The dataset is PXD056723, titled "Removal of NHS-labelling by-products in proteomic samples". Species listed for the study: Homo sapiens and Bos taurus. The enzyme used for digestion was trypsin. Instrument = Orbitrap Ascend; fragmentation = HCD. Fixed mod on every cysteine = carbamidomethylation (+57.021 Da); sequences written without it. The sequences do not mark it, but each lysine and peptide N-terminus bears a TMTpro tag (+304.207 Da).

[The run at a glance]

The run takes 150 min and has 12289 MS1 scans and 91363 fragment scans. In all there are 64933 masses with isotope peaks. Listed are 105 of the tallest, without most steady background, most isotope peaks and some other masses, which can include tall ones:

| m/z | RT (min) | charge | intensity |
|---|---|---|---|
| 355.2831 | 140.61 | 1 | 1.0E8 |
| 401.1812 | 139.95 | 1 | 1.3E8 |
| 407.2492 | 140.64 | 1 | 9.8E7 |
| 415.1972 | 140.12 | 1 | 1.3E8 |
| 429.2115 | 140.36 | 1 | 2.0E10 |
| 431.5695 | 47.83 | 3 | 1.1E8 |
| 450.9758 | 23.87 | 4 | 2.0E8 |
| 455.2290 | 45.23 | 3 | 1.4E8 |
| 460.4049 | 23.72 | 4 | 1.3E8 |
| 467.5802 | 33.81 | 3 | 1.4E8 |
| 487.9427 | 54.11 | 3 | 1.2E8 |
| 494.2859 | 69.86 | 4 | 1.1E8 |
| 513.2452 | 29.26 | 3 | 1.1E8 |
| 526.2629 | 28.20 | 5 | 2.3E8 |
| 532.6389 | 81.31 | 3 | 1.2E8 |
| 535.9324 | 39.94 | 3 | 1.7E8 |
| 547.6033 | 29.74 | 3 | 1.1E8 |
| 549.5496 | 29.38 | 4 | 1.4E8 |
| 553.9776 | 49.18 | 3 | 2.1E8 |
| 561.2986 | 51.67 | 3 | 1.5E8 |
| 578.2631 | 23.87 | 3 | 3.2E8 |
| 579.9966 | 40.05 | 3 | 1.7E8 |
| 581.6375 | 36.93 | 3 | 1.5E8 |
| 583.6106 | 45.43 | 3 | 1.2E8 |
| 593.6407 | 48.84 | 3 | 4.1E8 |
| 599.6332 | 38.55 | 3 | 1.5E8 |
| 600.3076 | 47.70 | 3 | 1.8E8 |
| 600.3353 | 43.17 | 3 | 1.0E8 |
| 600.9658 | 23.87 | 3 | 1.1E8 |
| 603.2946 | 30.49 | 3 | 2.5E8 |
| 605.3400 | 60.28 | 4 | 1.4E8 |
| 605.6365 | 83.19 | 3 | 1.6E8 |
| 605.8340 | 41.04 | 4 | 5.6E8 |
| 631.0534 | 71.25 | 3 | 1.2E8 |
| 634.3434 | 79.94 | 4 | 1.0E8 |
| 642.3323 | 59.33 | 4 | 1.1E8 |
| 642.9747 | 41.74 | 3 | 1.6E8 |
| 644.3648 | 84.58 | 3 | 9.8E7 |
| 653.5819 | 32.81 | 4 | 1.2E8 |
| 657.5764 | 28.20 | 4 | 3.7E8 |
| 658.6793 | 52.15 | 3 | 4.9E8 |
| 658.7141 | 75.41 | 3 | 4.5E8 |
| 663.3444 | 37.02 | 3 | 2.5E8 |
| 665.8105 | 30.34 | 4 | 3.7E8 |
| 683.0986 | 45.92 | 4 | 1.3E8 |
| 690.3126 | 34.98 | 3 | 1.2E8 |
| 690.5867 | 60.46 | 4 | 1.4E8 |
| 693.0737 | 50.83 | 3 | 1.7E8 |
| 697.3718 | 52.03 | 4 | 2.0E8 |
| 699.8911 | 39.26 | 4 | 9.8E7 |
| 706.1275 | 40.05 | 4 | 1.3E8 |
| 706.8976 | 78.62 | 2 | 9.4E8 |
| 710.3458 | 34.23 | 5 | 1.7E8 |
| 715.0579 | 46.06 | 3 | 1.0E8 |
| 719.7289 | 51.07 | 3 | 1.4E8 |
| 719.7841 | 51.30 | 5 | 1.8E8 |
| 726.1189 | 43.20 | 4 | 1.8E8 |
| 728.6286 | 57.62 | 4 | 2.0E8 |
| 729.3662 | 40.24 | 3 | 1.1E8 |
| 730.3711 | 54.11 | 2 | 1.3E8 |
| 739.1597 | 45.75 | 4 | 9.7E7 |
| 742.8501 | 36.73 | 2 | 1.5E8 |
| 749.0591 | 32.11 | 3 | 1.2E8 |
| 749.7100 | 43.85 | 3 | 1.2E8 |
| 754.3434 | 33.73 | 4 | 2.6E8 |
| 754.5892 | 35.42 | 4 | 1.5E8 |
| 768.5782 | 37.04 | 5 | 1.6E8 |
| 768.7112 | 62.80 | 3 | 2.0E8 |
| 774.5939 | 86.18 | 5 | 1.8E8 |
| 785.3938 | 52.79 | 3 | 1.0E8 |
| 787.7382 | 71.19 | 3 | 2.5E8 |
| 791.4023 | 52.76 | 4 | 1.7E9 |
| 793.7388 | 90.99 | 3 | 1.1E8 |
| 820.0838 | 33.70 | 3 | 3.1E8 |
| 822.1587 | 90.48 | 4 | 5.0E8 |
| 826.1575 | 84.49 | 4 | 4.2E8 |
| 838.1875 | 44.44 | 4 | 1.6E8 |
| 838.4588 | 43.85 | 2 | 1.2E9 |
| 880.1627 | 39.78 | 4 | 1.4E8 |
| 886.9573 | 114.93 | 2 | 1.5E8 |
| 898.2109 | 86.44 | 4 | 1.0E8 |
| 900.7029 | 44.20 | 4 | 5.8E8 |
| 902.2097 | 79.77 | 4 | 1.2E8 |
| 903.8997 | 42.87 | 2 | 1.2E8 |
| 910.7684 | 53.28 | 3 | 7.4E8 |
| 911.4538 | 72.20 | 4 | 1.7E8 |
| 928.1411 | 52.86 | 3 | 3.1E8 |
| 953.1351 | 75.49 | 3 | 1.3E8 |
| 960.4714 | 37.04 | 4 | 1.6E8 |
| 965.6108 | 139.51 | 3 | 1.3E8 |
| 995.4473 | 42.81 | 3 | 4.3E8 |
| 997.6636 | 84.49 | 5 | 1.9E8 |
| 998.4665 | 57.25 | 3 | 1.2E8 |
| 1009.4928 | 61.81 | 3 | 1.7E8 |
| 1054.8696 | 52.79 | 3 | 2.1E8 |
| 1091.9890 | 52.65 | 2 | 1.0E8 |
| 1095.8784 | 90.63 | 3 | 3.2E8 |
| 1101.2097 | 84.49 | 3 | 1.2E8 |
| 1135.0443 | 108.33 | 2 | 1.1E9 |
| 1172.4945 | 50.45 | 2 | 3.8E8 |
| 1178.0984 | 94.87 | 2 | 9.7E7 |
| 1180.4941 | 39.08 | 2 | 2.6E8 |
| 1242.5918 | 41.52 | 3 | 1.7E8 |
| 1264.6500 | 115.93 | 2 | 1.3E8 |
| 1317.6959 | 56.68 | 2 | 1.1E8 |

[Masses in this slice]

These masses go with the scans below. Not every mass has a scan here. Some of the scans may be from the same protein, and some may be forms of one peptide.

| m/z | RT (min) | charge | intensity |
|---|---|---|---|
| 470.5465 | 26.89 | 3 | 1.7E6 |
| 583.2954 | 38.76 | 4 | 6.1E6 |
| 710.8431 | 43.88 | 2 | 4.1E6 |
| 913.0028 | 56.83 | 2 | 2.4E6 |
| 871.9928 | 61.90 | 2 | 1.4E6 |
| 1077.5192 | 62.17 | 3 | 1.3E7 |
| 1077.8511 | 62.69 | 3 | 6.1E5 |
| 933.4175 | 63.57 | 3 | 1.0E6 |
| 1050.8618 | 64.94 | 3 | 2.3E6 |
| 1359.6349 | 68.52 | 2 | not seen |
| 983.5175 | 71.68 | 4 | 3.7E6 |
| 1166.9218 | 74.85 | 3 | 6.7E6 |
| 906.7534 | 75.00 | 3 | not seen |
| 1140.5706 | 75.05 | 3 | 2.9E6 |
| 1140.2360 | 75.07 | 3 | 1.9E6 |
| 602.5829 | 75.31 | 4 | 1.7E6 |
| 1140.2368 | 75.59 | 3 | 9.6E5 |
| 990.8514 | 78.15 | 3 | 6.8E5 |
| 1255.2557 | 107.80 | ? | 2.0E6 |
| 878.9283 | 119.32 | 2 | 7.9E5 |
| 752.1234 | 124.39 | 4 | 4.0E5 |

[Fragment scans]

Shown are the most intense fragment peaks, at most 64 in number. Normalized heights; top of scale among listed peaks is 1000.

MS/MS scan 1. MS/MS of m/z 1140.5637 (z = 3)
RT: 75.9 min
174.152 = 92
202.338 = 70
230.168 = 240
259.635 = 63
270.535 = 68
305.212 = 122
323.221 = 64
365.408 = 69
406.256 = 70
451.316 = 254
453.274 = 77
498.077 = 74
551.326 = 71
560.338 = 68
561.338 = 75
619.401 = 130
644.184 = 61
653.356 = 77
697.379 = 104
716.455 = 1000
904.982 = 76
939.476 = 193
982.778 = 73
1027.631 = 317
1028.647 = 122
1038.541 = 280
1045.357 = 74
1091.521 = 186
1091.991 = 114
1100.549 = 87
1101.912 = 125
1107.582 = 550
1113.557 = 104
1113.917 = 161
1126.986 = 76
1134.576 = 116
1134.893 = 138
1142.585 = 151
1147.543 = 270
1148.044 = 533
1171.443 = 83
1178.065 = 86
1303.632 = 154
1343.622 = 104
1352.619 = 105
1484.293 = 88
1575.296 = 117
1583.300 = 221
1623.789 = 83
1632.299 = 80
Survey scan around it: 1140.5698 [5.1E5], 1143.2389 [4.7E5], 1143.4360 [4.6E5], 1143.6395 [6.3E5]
Peptide call: TQYNQVPSEDFERTPQS(+79.97)PTLPPAK isolated at M+1
Chance of being right: 50%
Other candidates: TQYNQVPS(+79.97)EDFERTPQSPTLPPAK isolated at M+1 15%; TQYNQVPSEDFERT(+79.97)PQSPTLPPAK isolated at M+1 10%; TQYNQVPS(+79.97)EDFERTPQ(+0.98)SPTLPPAK 10%
Peak identities, assuming the first: tag ion 305.212; b1 406.256; y1 451.316; y3 619.401; b3 697.379; y4 716.455; b5 939.476; y7 1027.631; b6 1038.541; precursor-H3PO4³⁺ 1107.582; precursor-NH3³⁺ 1134.576; b17-H3PO4²⁺ 1147.543; b17-H3PO4²⁺ 13C 1148.044; b20-NH3²⁺ 1343.622

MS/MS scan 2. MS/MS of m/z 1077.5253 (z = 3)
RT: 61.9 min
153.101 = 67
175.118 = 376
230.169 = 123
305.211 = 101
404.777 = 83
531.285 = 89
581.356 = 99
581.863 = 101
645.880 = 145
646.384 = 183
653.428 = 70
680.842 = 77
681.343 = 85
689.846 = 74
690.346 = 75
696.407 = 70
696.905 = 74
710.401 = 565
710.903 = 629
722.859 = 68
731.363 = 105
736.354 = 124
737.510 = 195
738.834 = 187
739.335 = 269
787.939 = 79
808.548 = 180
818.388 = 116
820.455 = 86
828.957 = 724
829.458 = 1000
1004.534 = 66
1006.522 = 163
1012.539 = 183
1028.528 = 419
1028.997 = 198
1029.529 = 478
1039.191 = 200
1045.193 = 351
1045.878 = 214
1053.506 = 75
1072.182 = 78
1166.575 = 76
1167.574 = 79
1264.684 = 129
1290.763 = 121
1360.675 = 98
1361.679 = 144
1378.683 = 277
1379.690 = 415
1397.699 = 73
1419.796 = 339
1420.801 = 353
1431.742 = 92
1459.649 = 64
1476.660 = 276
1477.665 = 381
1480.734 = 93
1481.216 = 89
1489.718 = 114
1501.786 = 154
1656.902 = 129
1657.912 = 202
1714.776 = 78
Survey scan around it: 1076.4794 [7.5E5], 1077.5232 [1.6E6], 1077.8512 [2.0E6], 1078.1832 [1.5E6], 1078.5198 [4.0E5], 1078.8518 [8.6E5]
Peptide call: KAPAGQEEPGT(+79.97)PPSS(+79.97)PLSAEQLDR
Chance of being right: 75%
Other candidates: KAPAGQEEPGT(+79.97)PPS(+79.97)SPLSAEQLDR 15%
Peak identities, assuming the first: y1 175.118; tag ion 305.211; b2²⁺ 404.777; y4 531.285; b6²⁺ 581.356; b7²⁺ 645.880; b7²⁺ 13C 646.384; y13-H3PO4²⁺ 689.846; y13-H3PO4²⁺ 13C 690.346; b8²⁺ 710.401; b8²⁺ 13C 710.903; y6 731.363; b1 737.510; y13²⁺ 738.834; y13²⁺ 13C 739.335; b2 808.548; y7 818.388; b11-H3PO4²⁺ 828.957; b11-H3PO4²⁺ 13C 829.458; y9 1028.528; y9 13C 1029.529; b7 1290.763; y13-H3PO4 1378.683; y13-H3PO4 13C 1379.690; b8 1419.796; b8 13C 1420.801; y13 1476.660; y13 13C 1477.665; b11-H3PO4 1656.902; b11-H3PO4 13C 1657.912

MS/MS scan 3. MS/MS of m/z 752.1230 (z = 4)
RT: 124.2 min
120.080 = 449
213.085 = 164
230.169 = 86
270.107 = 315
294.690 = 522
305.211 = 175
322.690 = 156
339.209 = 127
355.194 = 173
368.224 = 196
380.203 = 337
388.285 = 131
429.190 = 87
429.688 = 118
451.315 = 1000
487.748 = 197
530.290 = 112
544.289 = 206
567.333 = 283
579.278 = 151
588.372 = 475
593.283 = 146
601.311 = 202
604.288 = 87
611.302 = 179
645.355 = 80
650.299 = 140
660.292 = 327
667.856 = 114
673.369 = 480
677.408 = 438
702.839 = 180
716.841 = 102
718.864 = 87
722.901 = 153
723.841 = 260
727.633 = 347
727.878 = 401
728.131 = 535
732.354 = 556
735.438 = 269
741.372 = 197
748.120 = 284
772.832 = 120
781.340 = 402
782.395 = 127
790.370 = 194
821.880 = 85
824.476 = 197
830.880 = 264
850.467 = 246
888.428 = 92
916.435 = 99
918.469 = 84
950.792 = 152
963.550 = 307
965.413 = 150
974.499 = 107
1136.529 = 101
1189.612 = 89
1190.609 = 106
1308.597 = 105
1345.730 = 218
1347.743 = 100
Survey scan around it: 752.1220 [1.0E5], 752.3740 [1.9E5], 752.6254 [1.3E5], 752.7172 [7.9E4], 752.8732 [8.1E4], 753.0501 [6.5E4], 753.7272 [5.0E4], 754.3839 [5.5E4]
Peptide call: RGGS(+79.97)DTNLNFDVPDGILDFHK
Chance of being right: 99%
Peak identities: imm. F 120.080; int(PD) 213.085; int(PDG) 270.107; y2²⁺ 294.690; tag ion 305.211; b4-H3PO4²⁺ 322.690; y3²⁺ 368.224; b5-H3PO4²⁺ 380.203; b5²⁺ 429.190; y1 451.315; b7-H3PO4²⁺ 487.748; b8-H3PO4²⁺ 544.289; y7²⁺ 567.333; y2 588.372; b8²⁺ 593.283; b9-H3PO4²⁺ 601.311; int(PDGILD) 611.302; b9²⁺ 650.299; y9²⁺ 673.369; y10²⁺ 722.901; b10²⁺ 723.841; precursor-H3PO4⁴⁺ 727.633; precursor-H3PO4⁴⁺ 13C 727.878; precursor-H3PO4⁴⁺ 13C2 728.131; b11-H3PO4²⁺ 732.354; y3 735.438; b11-NH3²⁺ 772.832; b11²⁺ 781.340; b12-H2O²⁺ 821.880; b12²⁺ 830.880; y4 850.467; b15-H3PO4²⁺ 916.435; y5 963.550; b7-H3PO4 974.499; y9 1345.730

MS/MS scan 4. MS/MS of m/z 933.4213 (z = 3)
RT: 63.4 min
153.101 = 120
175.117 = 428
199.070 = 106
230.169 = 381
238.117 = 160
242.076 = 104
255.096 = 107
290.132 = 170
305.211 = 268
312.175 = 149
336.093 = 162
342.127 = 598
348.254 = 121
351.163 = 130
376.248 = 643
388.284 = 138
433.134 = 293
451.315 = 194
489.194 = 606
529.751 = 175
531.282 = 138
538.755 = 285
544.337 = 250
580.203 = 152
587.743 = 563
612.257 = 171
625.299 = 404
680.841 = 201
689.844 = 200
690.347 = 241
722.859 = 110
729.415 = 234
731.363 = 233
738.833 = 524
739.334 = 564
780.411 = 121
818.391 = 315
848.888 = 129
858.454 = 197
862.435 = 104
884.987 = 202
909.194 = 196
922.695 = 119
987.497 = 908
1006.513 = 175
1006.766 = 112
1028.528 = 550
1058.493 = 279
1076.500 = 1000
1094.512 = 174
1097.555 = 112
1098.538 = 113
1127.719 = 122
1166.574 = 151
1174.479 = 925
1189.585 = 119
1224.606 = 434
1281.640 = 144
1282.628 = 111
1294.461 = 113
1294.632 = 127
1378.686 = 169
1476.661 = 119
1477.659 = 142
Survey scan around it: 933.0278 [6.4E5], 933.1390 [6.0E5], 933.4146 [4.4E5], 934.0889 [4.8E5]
Peptide call: APAGQEEPGT(+79.97)PPSS(+79.97)PLSAEQLDR
Chance of being right: 90%
Other candidates: APAGQEEPGT(+79.97)PPS(+79.97)SPLSAEQLDR 10%
Peak identities, assuming the first: y1 175.117; tag ion 305.211; int(PGT(+79.97)) 336.093; a1 348.254; b1 376.248; y4 531.282; b3 544.337; int(PAGQEE) 612.257; y13-H3PO4²⁺ 689.844; y13-H3PO4²⁺ 13C 690.347; b5 729.415; y6 731.363; y13²⁺ 738.833; y13²⁺ 13C 739.334; y7 818.391; b6 858.454; b7 987.497; y9 1028.528; y10-H3PO4 1097.555; b10-H3PO4 1224.606; y12-H3PO4 1281.640; y13-H3PO4 1378.686; y13 1476.661; y13 13C 1477.659

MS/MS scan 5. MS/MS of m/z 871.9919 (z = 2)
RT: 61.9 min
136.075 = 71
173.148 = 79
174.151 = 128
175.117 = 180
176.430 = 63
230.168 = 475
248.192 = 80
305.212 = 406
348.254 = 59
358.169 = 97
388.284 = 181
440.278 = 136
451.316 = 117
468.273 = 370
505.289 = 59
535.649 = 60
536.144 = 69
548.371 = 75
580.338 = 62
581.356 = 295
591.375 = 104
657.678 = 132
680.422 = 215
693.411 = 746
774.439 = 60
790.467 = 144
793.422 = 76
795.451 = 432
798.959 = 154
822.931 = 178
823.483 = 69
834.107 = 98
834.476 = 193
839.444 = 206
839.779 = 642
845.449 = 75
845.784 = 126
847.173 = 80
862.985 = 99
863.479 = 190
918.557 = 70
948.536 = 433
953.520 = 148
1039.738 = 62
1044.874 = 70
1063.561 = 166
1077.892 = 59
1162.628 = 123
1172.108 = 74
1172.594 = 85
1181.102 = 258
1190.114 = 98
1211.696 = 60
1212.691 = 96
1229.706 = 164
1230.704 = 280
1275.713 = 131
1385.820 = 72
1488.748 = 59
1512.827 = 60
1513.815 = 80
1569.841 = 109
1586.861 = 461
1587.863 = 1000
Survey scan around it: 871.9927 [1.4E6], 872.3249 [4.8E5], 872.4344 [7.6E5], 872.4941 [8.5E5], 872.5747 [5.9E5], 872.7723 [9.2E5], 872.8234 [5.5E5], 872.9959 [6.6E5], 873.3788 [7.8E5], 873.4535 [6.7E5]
Peptide call: YLVDGTKPNAG
Chance of being right: 99%
Peak identities: imm. Y 136.075; tag ion 305.212; y4 358.169; a1 440.278; b1 468.273; b2 581.356; int(GTK) 591.375; b3 680.422; b7²⁺ 693.411; y5 790.467; b4 795.451; b9²⁺ 798.959; b10²⁺ 834.476; precursor-H2O²⁺ 862.985; precursor-NH3²⁺ 863.479; y7 948.536; b6 953.520; y8 1063.561; y9 1162.628; y10 1275.713; b7 1385.820

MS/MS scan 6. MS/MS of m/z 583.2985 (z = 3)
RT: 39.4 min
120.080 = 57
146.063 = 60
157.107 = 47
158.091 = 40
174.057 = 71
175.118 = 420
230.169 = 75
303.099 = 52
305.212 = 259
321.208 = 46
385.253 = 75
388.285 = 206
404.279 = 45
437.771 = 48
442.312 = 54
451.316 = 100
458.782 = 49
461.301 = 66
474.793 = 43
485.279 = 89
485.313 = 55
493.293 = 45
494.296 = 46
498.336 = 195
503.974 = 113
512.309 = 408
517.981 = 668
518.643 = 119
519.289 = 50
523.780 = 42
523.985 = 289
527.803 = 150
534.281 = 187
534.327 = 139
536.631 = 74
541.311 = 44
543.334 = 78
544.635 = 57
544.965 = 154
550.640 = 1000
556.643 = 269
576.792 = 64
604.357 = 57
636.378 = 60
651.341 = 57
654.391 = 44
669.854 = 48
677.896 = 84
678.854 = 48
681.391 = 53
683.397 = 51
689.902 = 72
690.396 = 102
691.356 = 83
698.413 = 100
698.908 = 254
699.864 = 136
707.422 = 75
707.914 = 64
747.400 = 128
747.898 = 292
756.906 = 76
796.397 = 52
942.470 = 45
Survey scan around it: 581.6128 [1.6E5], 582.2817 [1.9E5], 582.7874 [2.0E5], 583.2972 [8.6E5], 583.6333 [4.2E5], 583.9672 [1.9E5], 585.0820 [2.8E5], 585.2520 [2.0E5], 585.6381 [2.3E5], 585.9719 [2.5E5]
Peptide call: VAERRS(+79.97)S(+79.97)PLLR
Chance of being right: 99%
Peak identities: y1-H2O 157.107; y1-NH3 158.091; y1 175.118; tag ion 305.212; b1 404.279; b5²⁺ 458.782; b6-H3PO4²⁺ 493.293; y4 498.336; y8-H3PO4²⁺ 523.780; precursor-H3PO4³⁺ 550.640; b7-H3PO4²⁺ 576.792; b3 604.357

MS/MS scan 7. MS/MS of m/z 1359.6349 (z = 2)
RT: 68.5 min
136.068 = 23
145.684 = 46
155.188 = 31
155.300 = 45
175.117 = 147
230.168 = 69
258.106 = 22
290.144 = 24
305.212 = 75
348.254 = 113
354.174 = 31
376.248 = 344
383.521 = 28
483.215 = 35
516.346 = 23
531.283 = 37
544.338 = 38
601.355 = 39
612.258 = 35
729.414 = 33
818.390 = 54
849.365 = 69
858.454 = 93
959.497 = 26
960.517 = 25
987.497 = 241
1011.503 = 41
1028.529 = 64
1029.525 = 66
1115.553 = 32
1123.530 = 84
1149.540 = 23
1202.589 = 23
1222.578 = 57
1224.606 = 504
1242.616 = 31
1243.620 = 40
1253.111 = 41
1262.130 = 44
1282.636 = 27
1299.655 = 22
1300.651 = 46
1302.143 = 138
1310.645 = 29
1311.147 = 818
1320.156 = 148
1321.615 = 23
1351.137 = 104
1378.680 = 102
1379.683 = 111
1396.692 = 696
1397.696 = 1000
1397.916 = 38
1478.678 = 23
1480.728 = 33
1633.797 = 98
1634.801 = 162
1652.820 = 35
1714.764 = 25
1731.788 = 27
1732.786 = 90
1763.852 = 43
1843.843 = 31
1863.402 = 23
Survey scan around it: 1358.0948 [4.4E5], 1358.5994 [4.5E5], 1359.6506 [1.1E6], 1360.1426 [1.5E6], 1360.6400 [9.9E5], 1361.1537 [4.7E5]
Against scan 4, this peptide measures about 79.99 Da lighter. Shared peaks include that scan's b3, b5, b6, b7, y1, y4, y7 and y9. Moved by the same mass: that scan's y13 to 1396.692.
Peptide call: APAGQEEPGT(+79.97)PPSSPLSAEQLDR
Chance of being right: 99%
Peak identities: y1 175.117; int(QE) 258.106; y2 290.144; tag ion 305.212; a1 348.254; int(PAGQ) 354.174; b1 376.248; int(PAGQE) 483.215; a3 516.346; y4 531.283; b3 544.338; b4 601.355; int(PAGQEE) 612.258; b5 729.414; y7 818.390; b6 858.454; a7 959.497; b7 987.497; y9-NH3 1011.503; y9 1028.529; y9 13C 1029.525; y10 1115.553; y11 1202.589; b10-H3PO4 1224.606; precursor-H3PO4²⁺ 1310.645; precursor-NH3²⁺ 1351.137; y13-H2O 1378.680; y13-H2O 13C 1379.683; y13 1396.692; y13 13C 1397.696; y16-H3PO4 1633.797; y16-H3PO4 13C 1634.801; y16-NH3 1714.764; y16 1731.788

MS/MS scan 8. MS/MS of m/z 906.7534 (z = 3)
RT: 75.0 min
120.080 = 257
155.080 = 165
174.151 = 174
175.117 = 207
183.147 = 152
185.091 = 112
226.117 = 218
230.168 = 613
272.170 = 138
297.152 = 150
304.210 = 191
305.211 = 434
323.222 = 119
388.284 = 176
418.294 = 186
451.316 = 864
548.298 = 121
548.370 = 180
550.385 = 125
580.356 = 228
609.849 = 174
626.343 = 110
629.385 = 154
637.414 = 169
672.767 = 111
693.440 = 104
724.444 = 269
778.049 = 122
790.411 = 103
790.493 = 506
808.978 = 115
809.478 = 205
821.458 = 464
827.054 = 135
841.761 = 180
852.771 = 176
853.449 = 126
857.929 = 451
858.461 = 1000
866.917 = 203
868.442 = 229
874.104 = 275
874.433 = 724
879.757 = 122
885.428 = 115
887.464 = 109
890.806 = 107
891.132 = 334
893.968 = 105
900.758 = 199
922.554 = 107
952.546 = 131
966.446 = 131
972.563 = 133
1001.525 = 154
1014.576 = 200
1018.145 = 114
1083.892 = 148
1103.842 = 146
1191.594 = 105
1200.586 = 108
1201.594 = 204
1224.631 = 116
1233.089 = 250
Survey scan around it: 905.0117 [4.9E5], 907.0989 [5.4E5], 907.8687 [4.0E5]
Peptide call: AGDRNS(+79.97)EDDGVVM(+15.99)TFSSVK
Chance of being right: 90%
Peak identities: imm. F 120.080; tag ion 305.211; y1 451.316; b3 548.298; y2 550.385; y3 637.414; b9²⁺ 672.767; y4 724.444; precursor-H3PO4³⁺ 874.104; precursor-H3PO4³⁺ 13C 874.433; precursor-CH4SO³⁺ 885.428; b6-H3PO4 887.464; precursor-H2O³⁺ 900.758; y6 972.563

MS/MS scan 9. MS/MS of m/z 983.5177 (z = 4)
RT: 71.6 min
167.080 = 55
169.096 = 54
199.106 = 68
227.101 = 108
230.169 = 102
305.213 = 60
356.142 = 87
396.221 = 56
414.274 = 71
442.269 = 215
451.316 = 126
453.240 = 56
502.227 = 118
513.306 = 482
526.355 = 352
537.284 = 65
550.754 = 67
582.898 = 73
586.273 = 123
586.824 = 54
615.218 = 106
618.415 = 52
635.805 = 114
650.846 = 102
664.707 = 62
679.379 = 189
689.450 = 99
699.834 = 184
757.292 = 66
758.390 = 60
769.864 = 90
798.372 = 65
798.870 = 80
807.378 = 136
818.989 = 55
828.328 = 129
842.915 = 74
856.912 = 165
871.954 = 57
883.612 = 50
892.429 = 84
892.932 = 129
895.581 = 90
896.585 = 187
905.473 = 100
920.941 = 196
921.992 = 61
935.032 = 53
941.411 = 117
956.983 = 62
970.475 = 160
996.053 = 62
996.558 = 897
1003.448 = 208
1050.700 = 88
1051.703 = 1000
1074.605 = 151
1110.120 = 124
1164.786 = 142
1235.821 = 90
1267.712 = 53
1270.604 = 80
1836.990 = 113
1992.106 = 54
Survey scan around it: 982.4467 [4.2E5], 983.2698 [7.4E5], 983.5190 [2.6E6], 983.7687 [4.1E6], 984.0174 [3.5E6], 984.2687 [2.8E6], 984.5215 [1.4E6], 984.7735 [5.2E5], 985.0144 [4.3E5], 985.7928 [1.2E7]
Peptide call: HAPS(+79.97)PEPAVQGTGVAGVPEESGDAAAIPAKK
Chance of being right: 99%
Peak identities: int(AP) 169.096; int(PE-CO) 199.106; int(PE) 227.101; tag ion 305.213; int(PEE) 356.142; int(PAVQ) 396.221; a1 414.274; b1 442.269; y1 451.316; b6-H3PO4²⁺ 453.240; b6²⁺ 502.227; b2 513.306; y4²⁺ 526.355; b8-H3PO4²⁺ 537.284; b7²⁺ 550.754; y5²⁺ 582.898; b8²⁺ 586.273; int(PEESGD) 615.218; y6²⁺ 618.415; b9²⁺ 635.805; b10-H3PO4²⁺ 650.846; y14³⁺ 664.707; b4-H3PO4 679.379; y8²⁺ 689.450; b10²⁺ 699.834; b13-H3PO4²⁺ 758.390; b12-H2O²⁺ 769.864; b13-H2O²⁺ 798.372; b13-NH3²⁺ 798.870; b13²⁺ 807.378; y11²⁺ 818.989; b14²⁺ 856.912; b16-H3PO4²⁺ 871.954; y2 883.612; b15²⁺ 892.429; b15²⁺ 13C 892.932; b6-H3PO4 905.473; b16²⁺ 920.941; b17²⁺ 970.475; y14²⁺ 996.558; b6 1003.448; y4 1051.703; y16²⁺ 1074.605; y17²⁺ 1110.120; y5 1164.786; y6 1235.821; b9 1270.604; y14 1992.106

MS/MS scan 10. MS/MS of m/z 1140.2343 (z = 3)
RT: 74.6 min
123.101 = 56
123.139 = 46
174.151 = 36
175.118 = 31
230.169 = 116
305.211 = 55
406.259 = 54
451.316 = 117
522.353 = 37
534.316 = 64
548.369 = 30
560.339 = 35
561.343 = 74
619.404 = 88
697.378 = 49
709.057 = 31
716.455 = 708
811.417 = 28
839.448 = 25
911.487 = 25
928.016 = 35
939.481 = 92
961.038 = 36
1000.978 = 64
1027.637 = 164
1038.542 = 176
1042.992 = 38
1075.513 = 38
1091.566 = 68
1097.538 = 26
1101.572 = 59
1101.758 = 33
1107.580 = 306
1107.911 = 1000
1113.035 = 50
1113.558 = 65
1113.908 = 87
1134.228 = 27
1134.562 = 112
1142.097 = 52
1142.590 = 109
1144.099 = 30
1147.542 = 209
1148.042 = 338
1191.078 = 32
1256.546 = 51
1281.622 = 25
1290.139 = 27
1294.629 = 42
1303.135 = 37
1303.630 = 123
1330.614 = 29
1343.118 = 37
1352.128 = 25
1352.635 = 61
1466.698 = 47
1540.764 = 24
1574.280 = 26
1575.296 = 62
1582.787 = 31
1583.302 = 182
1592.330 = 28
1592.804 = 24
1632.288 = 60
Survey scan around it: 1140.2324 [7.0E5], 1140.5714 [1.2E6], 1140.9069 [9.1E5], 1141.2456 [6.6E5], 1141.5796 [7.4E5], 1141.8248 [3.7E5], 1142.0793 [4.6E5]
Peptide call: TQYNQVPSEDFERTPQS(+79.97)PTLPPAK
Chance of being right: 95%
Peak identities: tag ion 305.211; b1 406.259; y1 451.316; y2 522.353; b2 534.316; y3 619.404; b3 697.378; y4 716.455; b4 811.417; a5 911.487; y14-H3PO4²⁺ 928.016; b5 939.481; y7 1027.637; b6 1038.542; precursor-H3PO4³⁺ 1107.580; precursor-H3PO4³⁺ 13C 1107.911; b16²⁺ 1113.035; precursor-H2O³⁺ 1134.228; precursor-NH3³⁺ 1134.562; y18-H3PO4²⁺ 1142.097; y18-H3PO4²⁺ 13C 1142.590; b17-H3PO4²⁺ 1147.542; b17-H3PO4²⁺ 13C 1148.042; y18²⁺ 1191.078; b20-H3PO4²⁺ 1303.135; b20-H2O²⁺ 1343.118; b20²⁺ 1352.128; b20²⁺ 13C 1352.635; b10 1466.698

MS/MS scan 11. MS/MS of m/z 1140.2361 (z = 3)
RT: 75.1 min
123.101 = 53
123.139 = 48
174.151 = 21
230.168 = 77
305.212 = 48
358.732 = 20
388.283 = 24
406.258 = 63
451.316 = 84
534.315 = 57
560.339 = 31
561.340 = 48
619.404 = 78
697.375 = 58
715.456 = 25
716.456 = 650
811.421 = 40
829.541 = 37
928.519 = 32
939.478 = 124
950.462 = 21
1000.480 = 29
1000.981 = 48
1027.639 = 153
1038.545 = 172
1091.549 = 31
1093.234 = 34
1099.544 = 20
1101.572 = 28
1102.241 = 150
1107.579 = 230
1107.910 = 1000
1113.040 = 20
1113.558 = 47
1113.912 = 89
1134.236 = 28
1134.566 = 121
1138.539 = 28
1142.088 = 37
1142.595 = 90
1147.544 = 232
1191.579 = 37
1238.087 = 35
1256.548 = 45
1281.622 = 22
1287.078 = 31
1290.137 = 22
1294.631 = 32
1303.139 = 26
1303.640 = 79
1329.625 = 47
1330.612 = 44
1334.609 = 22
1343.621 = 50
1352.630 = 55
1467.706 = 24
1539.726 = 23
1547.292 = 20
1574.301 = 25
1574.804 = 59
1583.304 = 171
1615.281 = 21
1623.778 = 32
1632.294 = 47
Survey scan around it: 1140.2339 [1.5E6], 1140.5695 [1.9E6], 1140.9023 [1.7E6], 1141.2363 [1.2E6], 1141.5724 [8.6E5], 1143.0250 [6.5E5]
The same precursor as scan 10 and at about the same time. The peaks in common include that scan's b4, b5, b6, b16²⁺, y1, y3, y4 and y7.
Peptide call: TQYNQVPSEDFERTPQS(+79.97)PTLPPAK
Chance of being right: 98%
Peak identities: tag ion 305.212; y4²⁺ 358.732; b1 406.258; y1 451.316; b2 534.315; y3 619.404; b3 697.375; y4 716.456; b4 811.421; y5 829.541; b5 939.478; b14²⁺ 1000.480; b14²⁺ 13C 1000.981; y7 1027.639; b6 1038.545; precursor-H3PO4³⁺ 1107.579; b16²⁺ 1113.040; precursor-H2O³⁺ 1134.236; precursor-NH3³⁺ 1134.566; y18-H3PO4²⁺ 1142.088; y18-H3PO4²⁺ 13C 1142.595; b17-H3PO4²⁺ 1147.544; b19-NH3²⁺ 1287.078; b20-H3PO4²⁺ 1303.139; b20-NH3²⁺ 1343.621

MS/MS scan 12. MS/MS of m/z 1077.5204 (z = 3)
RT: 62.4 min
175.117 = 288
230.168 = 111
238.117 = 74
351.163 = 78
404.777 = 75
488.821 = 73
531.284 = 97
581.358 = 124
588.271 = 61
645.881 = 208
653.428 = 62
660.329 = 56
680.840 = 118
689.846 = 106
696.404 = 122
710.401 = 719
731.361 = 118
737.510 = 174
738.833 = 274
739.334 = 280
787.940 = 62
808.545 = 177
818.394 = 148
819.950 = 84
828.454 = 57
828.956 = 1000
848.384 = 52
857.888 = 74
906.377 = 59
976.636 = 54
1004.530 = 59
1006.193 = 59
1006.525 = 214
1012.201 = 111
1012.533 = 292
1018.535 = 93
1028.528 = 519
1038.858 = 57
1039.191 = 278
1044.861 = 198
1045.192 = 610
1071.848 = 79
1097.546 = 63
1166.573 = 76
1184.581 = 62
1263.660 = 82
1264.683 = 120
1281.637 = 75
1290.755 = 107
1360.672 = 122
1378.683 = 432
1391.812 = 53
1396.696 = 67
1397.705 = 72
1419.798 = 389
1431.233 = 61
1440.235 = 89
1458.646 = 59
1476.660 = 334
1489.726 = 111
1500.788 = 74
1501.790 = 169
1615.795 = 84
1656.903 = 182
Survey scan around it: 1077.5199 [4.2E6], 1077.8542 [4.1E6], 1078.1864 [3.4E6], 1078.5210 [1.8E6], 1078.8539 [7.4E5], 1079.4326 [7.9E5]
Against scan 4, the neutral mass is about 432.30 Da heavier. Shared peaks include scan 4's y1, y4, y6, y7, y9, y13 and y13²⁺. Moved by the same mass: scan 4's b1 to 808.545 (b2 here), b3 to 976.636 (b4 here), b6 to 1290.755 (b7 here), b7 to 1419.798 (b8 here).
Peptide call: KAPAGQEEPGT(+79.97)PPSS(+79.97)PLSAEQLDR
Chance of being right: 95%
Peak identities: y1 175.117; b2²⁺ 404.777; b4²⁺ 488.821; y4 531.284; b6²⁺ 581.358; b7²⁺ 645.881; y5 660.329; y13-H3PO4²⁺ 689.846; b8²⁺ 710.401; y6 731.361; b1 737.510; y13²⁺ 738.833; y13²⁺ 13C 739.334; b2 808.545; y7 818.394; b11-H3PO4²⁺ 828.956; y16²⁺ 906.377; b4 976.636; y9 1028.528; precursor-H3PO4³⁺ 1044.861; precursor-H3PO4³⁺ 13C 1045.192; precursor-NH3³⁺ 1071.848; y10-H3PO4 1097.546; y11-H3PO4 1184.581; y12-H3PO4 1281.637; b7 1290.755; y13-H3PO4 1378.683; b8 1419.798; y13-H2O 1458.646; y13 1476.660; b11-H3PO4 1656.903

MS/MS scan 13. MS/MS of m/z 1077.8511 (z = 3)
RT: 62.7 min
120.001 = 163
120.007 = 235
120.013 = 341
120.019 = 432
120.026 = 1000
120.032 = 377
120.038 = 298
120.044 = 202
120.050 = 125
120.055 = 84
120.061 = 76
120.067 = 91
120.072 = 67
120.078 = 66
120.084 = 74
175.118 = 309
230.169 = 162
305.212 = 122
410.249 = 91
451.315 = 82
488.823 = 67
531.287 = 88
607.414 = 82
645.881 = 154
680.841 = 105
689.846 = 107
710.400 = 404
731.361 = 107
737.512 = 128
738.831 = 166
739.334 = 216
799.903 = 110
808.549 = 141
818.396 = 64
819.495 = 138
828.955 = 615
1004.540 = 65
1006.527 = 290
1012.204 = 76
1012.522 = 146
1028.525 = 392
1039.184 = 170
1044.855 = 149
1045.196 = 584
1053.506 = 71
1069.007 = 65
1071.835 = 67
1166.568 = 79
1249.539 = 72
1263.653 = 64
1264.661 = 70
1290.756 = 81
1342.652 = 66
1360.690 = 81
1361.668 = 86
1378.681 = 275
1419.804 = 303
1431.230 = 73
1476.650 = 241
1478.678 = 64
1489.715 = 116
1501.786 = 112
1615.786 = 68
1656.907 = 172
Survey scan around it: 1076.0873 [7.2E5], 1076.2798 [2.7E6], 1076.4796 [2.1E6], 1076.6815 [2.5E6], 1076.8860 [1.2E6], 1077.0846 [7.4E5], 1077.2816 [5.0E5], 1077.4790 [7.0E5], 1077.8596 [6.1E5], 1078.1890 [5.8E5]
Peptide call: KAPAGQEEPGT(+79.97)PPSS(+79.97)PLSAEQLDR isolated at M+1
Chance of being right: 75%
Other candidates: KAPAGQEEPGT(+79.97)PPS(+79.97)SPLSAEQLDR isolated at M+1 15%
Peak identities, assuming the first: y1 175.118; tag ion 305.212; b4²⁺ 488.823; y4 531.287; b7²⁺ 645.881; y13-H3PO4²⁺ 689.846; b8²⁺ 710.400; y6 731.361; b1 737.512; y13²⁺ 738.831; y13²⁺ 13C 739.334; b2 808.549; y7 818.396; b11-H3PO4²⁺ 828.955; y9 1028.525; precursor-H3PO4³⁺ 1044.855; precursor-H3PO4³⁺ 13C 1045.196; precursor-NH3³⁺ 1071.835; b7 1290.756; y13-H3PO4 1378.681; b8 1419.804; y13 1476.650; b11-H3PO4 1656.907

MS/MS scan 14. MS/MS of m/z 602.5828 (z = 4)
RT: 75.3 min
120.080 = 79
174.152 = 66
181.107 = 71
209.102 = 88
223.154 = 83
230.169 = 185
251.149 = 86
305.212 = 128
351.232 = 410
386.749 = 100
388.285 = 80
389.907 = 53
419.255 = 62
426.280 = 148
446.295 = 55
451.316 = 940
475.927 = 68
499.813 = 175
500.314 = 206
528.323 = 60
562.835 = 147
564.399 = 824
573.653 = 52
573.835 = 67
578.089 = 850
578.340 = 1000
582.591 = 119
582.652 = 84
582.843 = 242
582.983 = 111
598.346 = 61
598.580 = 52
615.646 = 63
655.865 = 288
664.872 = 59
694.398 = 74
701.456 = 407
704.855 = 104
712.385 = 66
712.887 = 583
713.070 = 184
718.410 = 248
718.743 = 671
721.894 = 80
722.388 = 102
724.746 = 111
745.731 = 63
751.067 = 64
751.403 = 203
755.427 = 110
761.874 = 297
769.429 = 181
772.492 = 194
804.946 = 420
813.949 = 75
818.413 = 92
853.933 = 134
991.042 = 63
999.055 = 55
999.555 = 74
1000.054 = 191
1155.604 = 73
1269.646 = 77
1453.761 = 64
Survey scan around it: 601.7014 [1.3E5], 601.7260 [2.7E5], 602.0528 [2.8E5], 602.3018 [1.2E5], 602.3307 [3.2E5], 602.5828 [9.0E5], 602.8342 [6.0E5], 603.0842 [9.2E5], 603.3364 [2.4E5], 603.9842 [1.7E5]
Peptide call: NKFGS(+79.97)ADNIAHLK
Chance of being right: 99%
Peak identities: imm. F 120.080; int(AH-CO) 181.107; int(AH) 209.102; int(HL-CO) 223.154; int(HL) 251.149; tag ion 305.212; y3²⁺ 351.232; y4²⁺ 386.749; b1 419.255; b2²⁺ 426.280; y1 451.316; b3²⁺ 499.813; y6²⁺ 500.314; b4²⁺ 528.323; b5-H3PO4²⁺ 562.835; y2 564.399; precursor-H3PO4⁴⁺ 578.089; precursor-H3PO4⁴⁺ 13C 578.340; b7-H3PO4²⁺ 655.865; y3 701.456; b7²⁺ 704.855; b8-H3PO4²⁺ 712.887; b8²⁺ 761.874; b9-H3PO4²⁺ 769.429; y4 772.492; b10-H3PO4²⁺ 804.946; b9²⁺ 818.413; b10²⁺ 853.933

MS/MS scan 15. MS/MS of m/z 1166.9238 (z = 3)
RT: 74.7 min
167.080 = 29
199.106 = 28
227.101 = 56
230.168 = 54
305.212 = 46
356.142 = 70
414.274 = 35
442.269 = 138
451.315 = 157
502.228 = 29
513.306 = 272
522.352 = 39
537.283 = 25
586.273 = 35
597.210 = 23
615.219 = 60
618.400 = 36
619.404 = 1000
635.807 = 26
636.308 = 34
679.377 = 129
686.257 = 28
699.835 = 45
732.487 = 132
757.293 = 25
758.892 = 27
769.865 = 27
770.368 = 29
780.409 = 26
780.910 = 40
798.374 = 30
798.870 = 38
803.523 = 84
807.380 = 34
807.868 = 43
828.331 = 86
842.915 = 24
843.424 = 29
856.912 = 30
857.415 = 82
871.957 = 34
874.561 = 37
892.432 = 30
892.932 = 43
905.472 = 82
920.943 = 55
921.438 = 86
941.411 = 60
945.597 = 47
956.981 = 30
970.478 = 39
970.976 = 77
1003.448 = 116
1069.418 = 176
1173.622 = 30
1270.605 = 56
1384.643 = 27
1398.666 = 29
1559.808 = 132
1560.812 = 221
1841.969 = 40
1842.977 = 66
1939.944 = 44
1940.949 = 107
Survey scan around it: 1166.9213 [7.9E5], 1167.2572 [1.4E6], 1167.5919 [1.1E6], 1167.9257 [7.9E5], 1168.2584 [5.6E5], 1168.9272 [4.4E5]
Compared with scan 9, this peptide measures about 432.29 Da lighter. Shared peaks include scan 9's b9²⁺, b10²⁺, b13²⁺, b14²⁺, b15²⁺, b16²⁺, b17²⁺ and y1. Shifted by that mass, divided by the ion's charge: scan 9's y4 to 619.404 (y3 here), y5 to 732.487 (y4 here), y6 to 803.523 (y5 here), y14 to 1559.808 (y13 here), y14²⁺ to 780.409 (y13²⁺ here).
Peptide call: HAPS(+79.97)PEPAVQGTGVAGVPEESGDAAAIPAK
Chance of being right: 99%
Peak identities: int(PE-CO) 199.106; int(PE) 227.101; tag ion 305.212; int(PEE) 356.142; a1 414.274; b1 442.269; y1 451.315; b6²⁺ 502.228; b2 513.306; y2 522.352; b8-H3PO4²⁺ 537.283; b8²⁺ 586.273; int(PEESGD) 615.219; y3 619.404; b9²⁺ 635.807; b9²⁺ 13C 636.308; b4-H3PO4 679.377; b10²⁺ 699.835; y4 732.487; b12-H2O²⁺ 769.865; b12-H2O²⁺ 13C 770.368; y13²⁺ 780.409; y13²⁺ 13C 780.910; b13-H2O²⁺ 798.374; b13-NH3²⁺ 798.870; y5 803.523; b13²⁺ 807.380; b14²⁺ 856.912; b16-H3PO4²⁺ 871.957; y6 874.561; b15²⁺ 892.432; b15²⁺ 13C 892.932; b6-H3PO4 905.472; b16²⁺ 920.943; b16²⁺ 13C 921.438; y7 945.597; b17²⁺ 970.478; b17²⁺ 13C 970.976; b6 1003.448; b9 1270.605; b10 1398.666; y13 1559.808; y13 13C 1560.812; b17-H3PO4 1841.969; b17-H3PO4 13C 1842.977; b17 1939.944

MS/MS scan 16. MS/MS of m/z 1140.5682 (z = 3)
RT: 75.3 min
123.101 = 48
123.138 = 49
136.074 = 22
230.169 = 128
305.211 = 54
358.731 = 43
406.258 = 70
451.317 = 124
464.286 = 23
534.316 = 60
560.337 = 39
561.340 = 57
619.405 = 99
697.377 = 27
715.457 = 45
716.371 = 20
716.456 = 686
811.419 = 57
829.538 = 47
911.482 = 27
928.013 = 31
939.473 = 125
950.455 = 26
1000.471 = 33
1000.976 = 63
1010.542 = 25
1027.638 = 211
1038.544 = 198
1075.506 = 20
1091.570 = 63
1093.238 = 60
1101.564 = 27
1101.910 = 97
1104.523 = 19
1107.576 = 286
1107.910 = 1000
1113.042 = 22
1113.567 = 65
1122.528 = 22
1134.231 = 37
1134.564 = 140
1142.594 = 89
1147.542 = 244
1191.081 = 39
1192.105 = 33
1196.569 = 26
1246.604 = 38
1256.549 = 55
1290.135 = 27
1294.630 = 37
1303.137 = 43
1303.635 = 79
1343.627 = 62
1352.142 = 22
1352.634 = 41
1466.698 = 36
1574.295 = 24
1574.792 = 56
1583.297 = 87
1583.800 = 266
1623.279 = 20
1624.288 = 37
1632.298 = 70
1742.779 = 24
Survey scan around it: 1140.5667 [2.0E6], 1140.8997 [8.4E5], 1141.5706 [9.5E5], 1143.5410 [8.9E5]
Peptide call: TQYNQVPSEDFERTPQS(+79.97)PTLPPAK isolated at M+1
Chance of being right: 95%
Peak identities: imm. Y 136.074; tag ion 305.211; y4²⁺ 358.731; b1 406.258; y1 451.317; b2 534.316; y3 619.405; b3 697.377; y4 716.456; b4 811.419; y5 829.538; a5 911.482; y14-H3PO4²⁺ 928.013; b5 939.473; b14²⁺ 1000.471; b14²⁺ 13C 1000.976; y7 1027.638; b6 1038.544; b16-NH3²⁺ 1104.523; precursor-H3PO4³⁺ 1107.576; precursor-H3PO4³⁺ 13C 1107.910; b16²⁺ 1113.042; precursor-H2O³⁺ 1134.231; precursor-NH3³⁺ 1134.564; b17-H3PO4²⁺ 1147.542; y18²⁺ 1191.081; b19-H3PO4²⁺ 1246.604; b20-H3PO4²⁺ 1303.137; b20-H3PO4²⁺ 13C 1303.635; b10 1466.698

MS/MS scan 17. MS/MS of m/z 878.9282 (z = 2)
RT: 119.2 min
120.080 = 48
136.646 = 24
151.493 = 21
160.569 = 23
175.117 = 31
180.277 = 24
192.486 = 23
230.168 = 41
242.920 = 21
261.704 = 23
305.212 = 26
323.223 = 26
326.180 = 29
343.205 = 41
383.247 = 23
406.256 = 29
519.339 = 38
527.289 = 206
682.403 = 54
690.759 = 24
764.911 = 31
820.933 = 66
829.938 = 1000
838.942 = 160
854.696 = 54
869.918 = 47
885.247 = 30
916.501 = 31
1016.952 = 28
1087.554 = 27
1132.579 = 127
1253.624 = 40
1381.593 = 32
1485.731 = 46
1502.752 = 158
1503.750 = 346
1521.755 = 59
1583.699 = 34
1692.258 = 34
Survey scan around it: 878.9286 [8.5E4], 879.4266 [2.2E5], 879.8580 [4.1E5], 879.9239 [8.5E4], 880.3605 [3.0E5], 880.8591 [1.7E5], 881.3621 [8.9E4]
Peptide call: TLYSFFS(+79.97)PSPAR
Chance of being right: 98%
Peak identities: imm. F 120.080; y1 175.117; tag ion 305.212; y3-NH3 326.180; y3 343.205; b1 406.256; b2 519.339; y5 527.289; b3 682.403; precursor-H3PO4²⁺ 829.938; precursor-H2O²⁺ 869.918; b5 916.501; b7-H3PO4 1132.579; y11-H3PO4 1253.624

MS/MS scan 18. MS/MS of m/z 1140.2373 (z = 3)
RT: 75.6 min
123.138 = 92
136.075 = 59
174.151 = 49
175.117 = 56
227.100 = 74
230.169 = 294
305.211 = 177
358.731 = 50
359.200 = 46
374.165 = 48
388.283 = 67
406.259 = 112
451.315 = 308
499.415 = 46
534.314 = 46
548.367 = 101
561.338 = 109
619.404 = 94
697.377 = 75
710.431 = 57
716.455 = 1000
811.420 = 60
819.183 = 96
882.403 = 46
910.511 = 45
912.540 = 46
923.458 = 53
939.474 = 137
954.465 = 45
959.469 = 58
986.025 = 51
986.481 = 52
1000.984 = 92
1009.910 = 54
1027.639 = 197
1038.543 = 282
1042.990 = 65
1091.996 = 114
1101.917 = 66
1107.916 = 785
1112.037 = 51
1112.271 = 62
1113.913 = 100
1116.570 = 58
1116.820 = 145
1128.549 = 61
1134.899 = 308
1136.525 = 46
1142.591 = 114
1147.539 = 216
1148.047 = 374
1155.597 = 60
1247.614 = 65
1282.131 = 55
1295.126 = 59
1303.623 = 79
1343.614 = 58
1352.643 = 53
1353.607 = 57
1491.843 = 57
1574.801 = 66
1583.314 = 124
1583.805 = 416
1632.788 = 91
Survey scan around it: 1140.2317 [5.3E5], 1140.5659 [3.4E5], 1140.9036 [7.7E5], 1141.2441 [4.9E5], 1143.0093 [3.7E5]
The same precursor as scan 11. The peaks in common include that scan's b4, b5, b6, y1, y3, y4, y4²⁺ and y7.
Peptide call: TQYNQVPSEDFERTPQS(+79.97)PTLPPAK
Chance of being right: 60%
Other candidates: TQYNQVPS(+79.97)EDFERTPQSPTLPPAK 15%; TQYNQVPSEDFERT(+79.97)PQSPTLPPAK 10%
Peak identities, assuming the first: imm. Y 136.075; tag ion 305.211; y4²⁺ 358.731; b1 406.259; y1 451.315; b2 534.314; y3 619.404; b3 697.377; y4 716.455; b4 811.420; b5 939.474; y7 1027.639; b6 1038.543; b17-H3PO4²⁺ 1147.539; b17-H3PO4²⁺ 13C 1148.047; b20-NH3²⁺ 1343.614; y21-H2O²⁺ 1352.643

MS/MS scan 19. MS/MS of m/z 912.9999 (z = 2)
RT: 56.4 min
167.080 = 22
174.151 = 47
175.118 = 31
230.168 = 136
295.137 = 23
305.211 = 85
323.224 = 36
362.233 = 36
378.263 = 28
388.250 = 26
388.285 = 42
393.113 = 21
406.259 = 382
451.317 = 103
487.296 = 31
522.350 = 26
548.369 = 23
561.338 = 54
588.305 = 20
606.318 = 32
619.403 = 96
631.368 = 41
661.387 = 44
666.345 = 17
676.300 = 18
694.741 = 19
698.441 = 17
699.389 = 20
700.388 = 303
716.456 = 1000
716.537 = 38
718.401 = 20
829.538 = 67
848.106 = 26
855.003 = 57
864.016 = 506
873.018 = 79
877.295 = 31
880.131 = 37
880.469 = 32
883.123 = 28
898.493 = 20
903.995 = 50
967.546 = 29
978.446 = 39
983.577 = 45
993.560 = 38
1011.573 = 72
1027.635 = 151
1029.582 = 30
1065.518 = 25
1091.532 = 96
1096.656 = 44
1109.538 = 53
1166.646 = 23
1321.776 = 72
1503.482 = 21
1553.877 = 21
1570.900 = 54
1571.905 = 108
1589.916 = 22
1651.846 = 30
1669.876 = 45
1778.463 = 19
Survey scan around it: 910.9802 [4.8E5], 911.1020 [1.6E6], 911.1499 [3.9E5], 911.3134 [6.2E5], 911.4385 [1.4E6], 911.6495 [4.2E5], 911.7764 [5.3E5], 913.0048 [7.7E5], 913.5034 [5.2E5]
Compared with scan 10, the neutral mass is about 1593.70 Da lighter. The peaks in common include scan 10's b1, y1, y2, y3, y4 and y7.
Peptide call: TPQS(+79.97)PTLPPAK
Chance of being right: 99%
Peak identities: tag ion 305.211; a1 378.263; int(PQS(+79.97)) 393.113; b1 406.259; y1 451.317; y2 522.350; y3 619.403; b3 631.368; y10-H3PO4²⁺ 661.387; y4-H2O 698.441; b4-H3PO4 700.388; y4 716.456; y5 829.538; precursor-H3PO4²⁺ 864.016; b6-H3PO4 898.493; precursor-H2O²⁺ 903.995; b6-H2O 978.446; b7-H3PO4 1011.573; y7 1027.635; b7-H2O 1091.532; y8-H3PO4 1096.656; b7 1109.538; y10-H3PO4 1321.776

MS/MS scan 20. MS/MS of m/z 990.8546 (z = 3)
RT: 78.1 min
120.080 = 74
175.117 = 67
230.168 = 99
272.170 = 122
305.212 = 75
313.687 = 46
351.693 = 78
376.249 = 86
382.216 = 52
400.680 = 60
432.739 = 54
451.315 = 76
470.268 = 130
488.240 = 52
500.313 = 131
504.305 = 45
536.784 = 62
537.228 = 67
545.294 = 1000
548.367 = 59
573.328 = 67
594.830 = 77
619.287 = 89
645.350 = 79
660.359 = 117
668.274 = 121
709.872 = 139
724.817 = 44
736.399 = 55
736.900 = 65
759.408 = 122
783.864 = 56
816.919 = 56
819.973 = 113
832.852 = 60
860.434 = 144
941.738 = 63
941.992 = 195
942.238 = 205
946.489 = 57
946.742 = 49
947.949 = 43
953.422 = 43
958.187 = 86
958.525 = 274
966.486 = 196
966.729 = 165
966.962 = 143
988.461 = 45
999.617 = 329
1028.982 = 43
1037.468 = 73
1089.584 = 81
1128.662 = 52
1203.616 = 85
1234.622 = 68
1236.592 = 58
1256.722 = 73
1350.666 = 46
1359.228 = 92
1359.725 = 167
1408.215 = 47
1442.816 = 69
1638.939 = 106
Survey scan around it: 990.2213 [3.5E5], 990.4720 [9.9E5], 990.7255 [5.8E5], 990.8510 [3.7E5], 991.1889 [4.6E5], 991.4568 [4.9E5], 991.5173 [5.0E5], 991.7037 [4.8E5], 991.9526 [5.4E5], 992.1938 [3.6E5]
Peptide call: AQSS(+79.97)PASATFPVSVQEPPTKPR
Chance of being right: 45%
Other candidates: AQS(+79.97)SPASATFPVSVQEPPTKPR 40%
Peak identities, assuming the first: imm. F 120.080; y1 175.117; y2 272.170; tag ion 305.212; b1 376.249; y6²⁺ 500.313; b2 504.305; b3-H2O 573.328; b4-H3PO4 660.359; y12²⁺ 819.973; precursor-H3PO4³⁺ 958.187; precursor-H3PO4³⁺ 13C 958.525; y6 999.617; y7 1128.662; b10-H3PO4 1234.622; y8 1256.722; y10 1442.816; y12 1638.939

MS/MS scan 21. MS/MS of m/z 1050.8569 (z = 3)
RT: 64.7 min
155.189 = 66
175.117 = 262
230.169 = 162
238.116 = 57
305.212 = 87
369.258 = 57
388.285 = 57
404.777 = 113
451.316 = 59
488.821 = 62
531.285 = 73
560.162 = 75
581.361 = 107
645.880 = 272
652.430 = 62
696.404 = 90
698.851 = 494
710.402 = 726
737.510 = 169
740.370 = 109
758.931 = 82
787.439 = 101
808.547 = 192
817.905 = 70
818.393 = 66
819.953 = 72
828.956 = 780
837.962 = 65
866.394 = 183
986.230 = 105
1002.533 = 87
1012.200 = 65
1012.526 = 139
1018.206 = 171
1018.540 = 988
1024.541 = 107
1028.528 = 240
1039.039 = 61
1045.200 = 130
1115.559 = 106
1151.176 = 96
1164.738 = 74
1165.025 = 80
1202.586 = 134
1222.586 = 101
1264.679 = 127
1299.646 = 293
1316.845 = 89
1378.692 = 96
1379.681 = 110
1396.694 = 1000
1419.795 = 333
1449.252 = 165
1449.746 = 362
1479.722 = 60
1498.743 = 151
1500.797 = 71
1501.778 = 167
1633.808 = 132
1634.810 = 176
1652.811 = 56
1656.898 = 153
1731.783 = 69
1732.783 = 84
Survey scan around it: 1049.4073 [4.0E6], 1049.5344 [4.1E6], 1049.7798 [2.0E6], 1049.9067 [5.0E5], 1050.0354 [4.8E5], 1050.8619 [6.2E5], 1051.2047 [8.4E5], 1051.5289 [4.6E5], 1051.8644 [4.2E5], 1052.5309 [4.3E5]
Against scan 12, the neutral mass is about 79.99 Da lighter. Recurring here: scan 12's b6²⁺, b7²⁺, b8, b8²⁺, y1, y4, y7 and y9. Moved by the same mass, divided by the ion's charge: that scan's y13 to 1396.694, y13²⁺ to 698.851, y16²⁺ to 866.394.
Peptide call: KAPAGQEEPGT(+79.97)PPSSPLSAEQLDR
Chance of being right: 99%
Peak identities: y1 175.117; tag ion 305.212; b1²⁺ 369.258; b2²⁺ 404.777; b4²⁺ 488.821; y4 531.285; b6²⁺ 581.361; b7²⁺ 645.880; y13²⁺ 698.851; b8²⁺ 710.402; b1 737.510; y14-H3PO4²⁺ 740.370; b9²⁺ 758.931; b10²⁺ 787.439; b2 808.547; y7 818.393; b11-H3PO4²⁺ 828.956; y16²⁺ 866.394; precursor-H3PO4³⁺ 1018.206; y9 1028.528; y10 1115.559; y11 1202.586; y12 1299.646; y13-H2O 1378.692; y13 1396.694; b8 1419.795; y14-H3PO4 1479.722; y16-H3PO4 1633.808; y16-H3PO4 13C 1634.810; b11-H3PO4 1656.898; y16 1731.783; y16 13C 1732.783

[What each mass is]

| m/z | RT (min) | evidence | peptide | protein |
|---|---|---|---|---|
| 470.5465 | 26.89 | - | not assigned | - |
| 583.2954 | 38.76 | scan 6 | VAERRS(+79.97)S(+79.97)PLLR | HDAC4 (or a close relative) |
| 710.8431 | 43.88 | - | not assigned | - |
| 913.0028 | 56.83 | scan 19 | TPQS(+79.97)PTLPPAK | CXADR |
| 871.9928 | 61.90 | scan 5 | YLVDGTKPNAG | AATF |
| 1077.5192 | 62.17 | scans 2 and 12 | KAPAGQEEPGT(+79.97)PPSS(+79.97)PLSAEQLDR | UNG |
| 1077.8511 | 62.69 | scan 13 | KAPAGQEEPGT(+79.97)PPSS(+79.97)PLSAEQLDR isolated at M+1 (site uncertain) | UNG |
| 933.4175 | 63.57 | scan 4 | APAGQEEPGT(+79.97)PPSS(+79.97)PLSAEQLDR (site uncertain) | UNG |
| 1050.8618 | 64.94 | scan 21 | KAPAGQEEPGT(+79.97)PPSSPLSAEQLDR | UNG |
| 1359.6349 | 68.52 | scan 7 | APAGQEEPGT(+79.97)PPSSPLSAEQLDR | UNG |
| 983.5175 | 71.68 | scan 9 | HAPS(+79.97)PEPAVQGTGVAGVPEESGDAAAIPAKK | UNG |
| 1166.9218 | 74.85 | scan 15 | HAPS(+79.97)PEPAVQGTGVAGVPEESGDAAAIPAK | UNG |
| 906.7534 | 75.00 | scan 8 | AGDRNS(+79.97)EDDGVVM(+15.99)TFSSVK | AATF |
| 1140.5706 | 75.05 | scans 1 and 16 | TQYNQVPSEDFERTPQS(+79.97)PTLPPAK isolated at M+1 | CXADR |
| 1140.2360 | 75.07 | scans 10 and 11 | TQYNQVPSEDFERTPQS(+79.97)PTLPPAK | CXADR |
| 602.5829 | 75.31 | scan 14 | NKFGS(+79.97)ADNIAHLK | TMCC3 (or a close relative) |
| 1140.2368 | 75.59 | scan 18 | TQYNQVPSEDFERTPQS(+79.97)PTLPPAK (site uncertain) | CXADR |
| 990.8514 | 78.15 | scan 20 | AQSS(+79.97)PASATFPVSVQEPPTKPR (site uncertain) | HDAC4 |
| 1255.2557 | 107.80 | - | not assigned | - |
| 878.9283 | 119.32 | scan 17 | TLYSFFS(+79.97)PSPAR | UNG |
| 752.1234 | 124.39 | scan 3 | RGGS(+79.97)DTNLNFDVPDGILDFHK | TMCC3 |

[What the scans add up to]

- Scans 1, 10, 11, 16, 18 and 19: 2 peptides of Coxsackievirus and adenovirus receptor (CXADR, P78310). These scans cover residues 316-339 of its 365 residues.
- Scans 2, 4, 7, 9, 12, 13, 15, 17 and 21: 5 peptides of Uracil-DNA glycosylase (UNG, P13051). These scans cover residues 6-17 and 20-73 of its 313 residues.
- Scans 3 and 14: 2 peptides of Transmembrane and coiled-coil domain protein 3 (TMCC3, Q9ULS5). These scans cover residues 43-63 and 212-224 of its 477 residues. 1 of the peptides could also come from a close relative.
- Scans 5 and 8: 2 peptides of Protein AATF (AATF, Q9NY61). These scans cover residues 198-216 and 305-315 of its 560 residues.
- Scans 6 and 20: 2 peptides of Histone deacetylase 4 (HDAC4, P56524). These scans cover residues 260-270 and 630-651 of its 1084 residues. 1 of the peptides could also come from a close relative.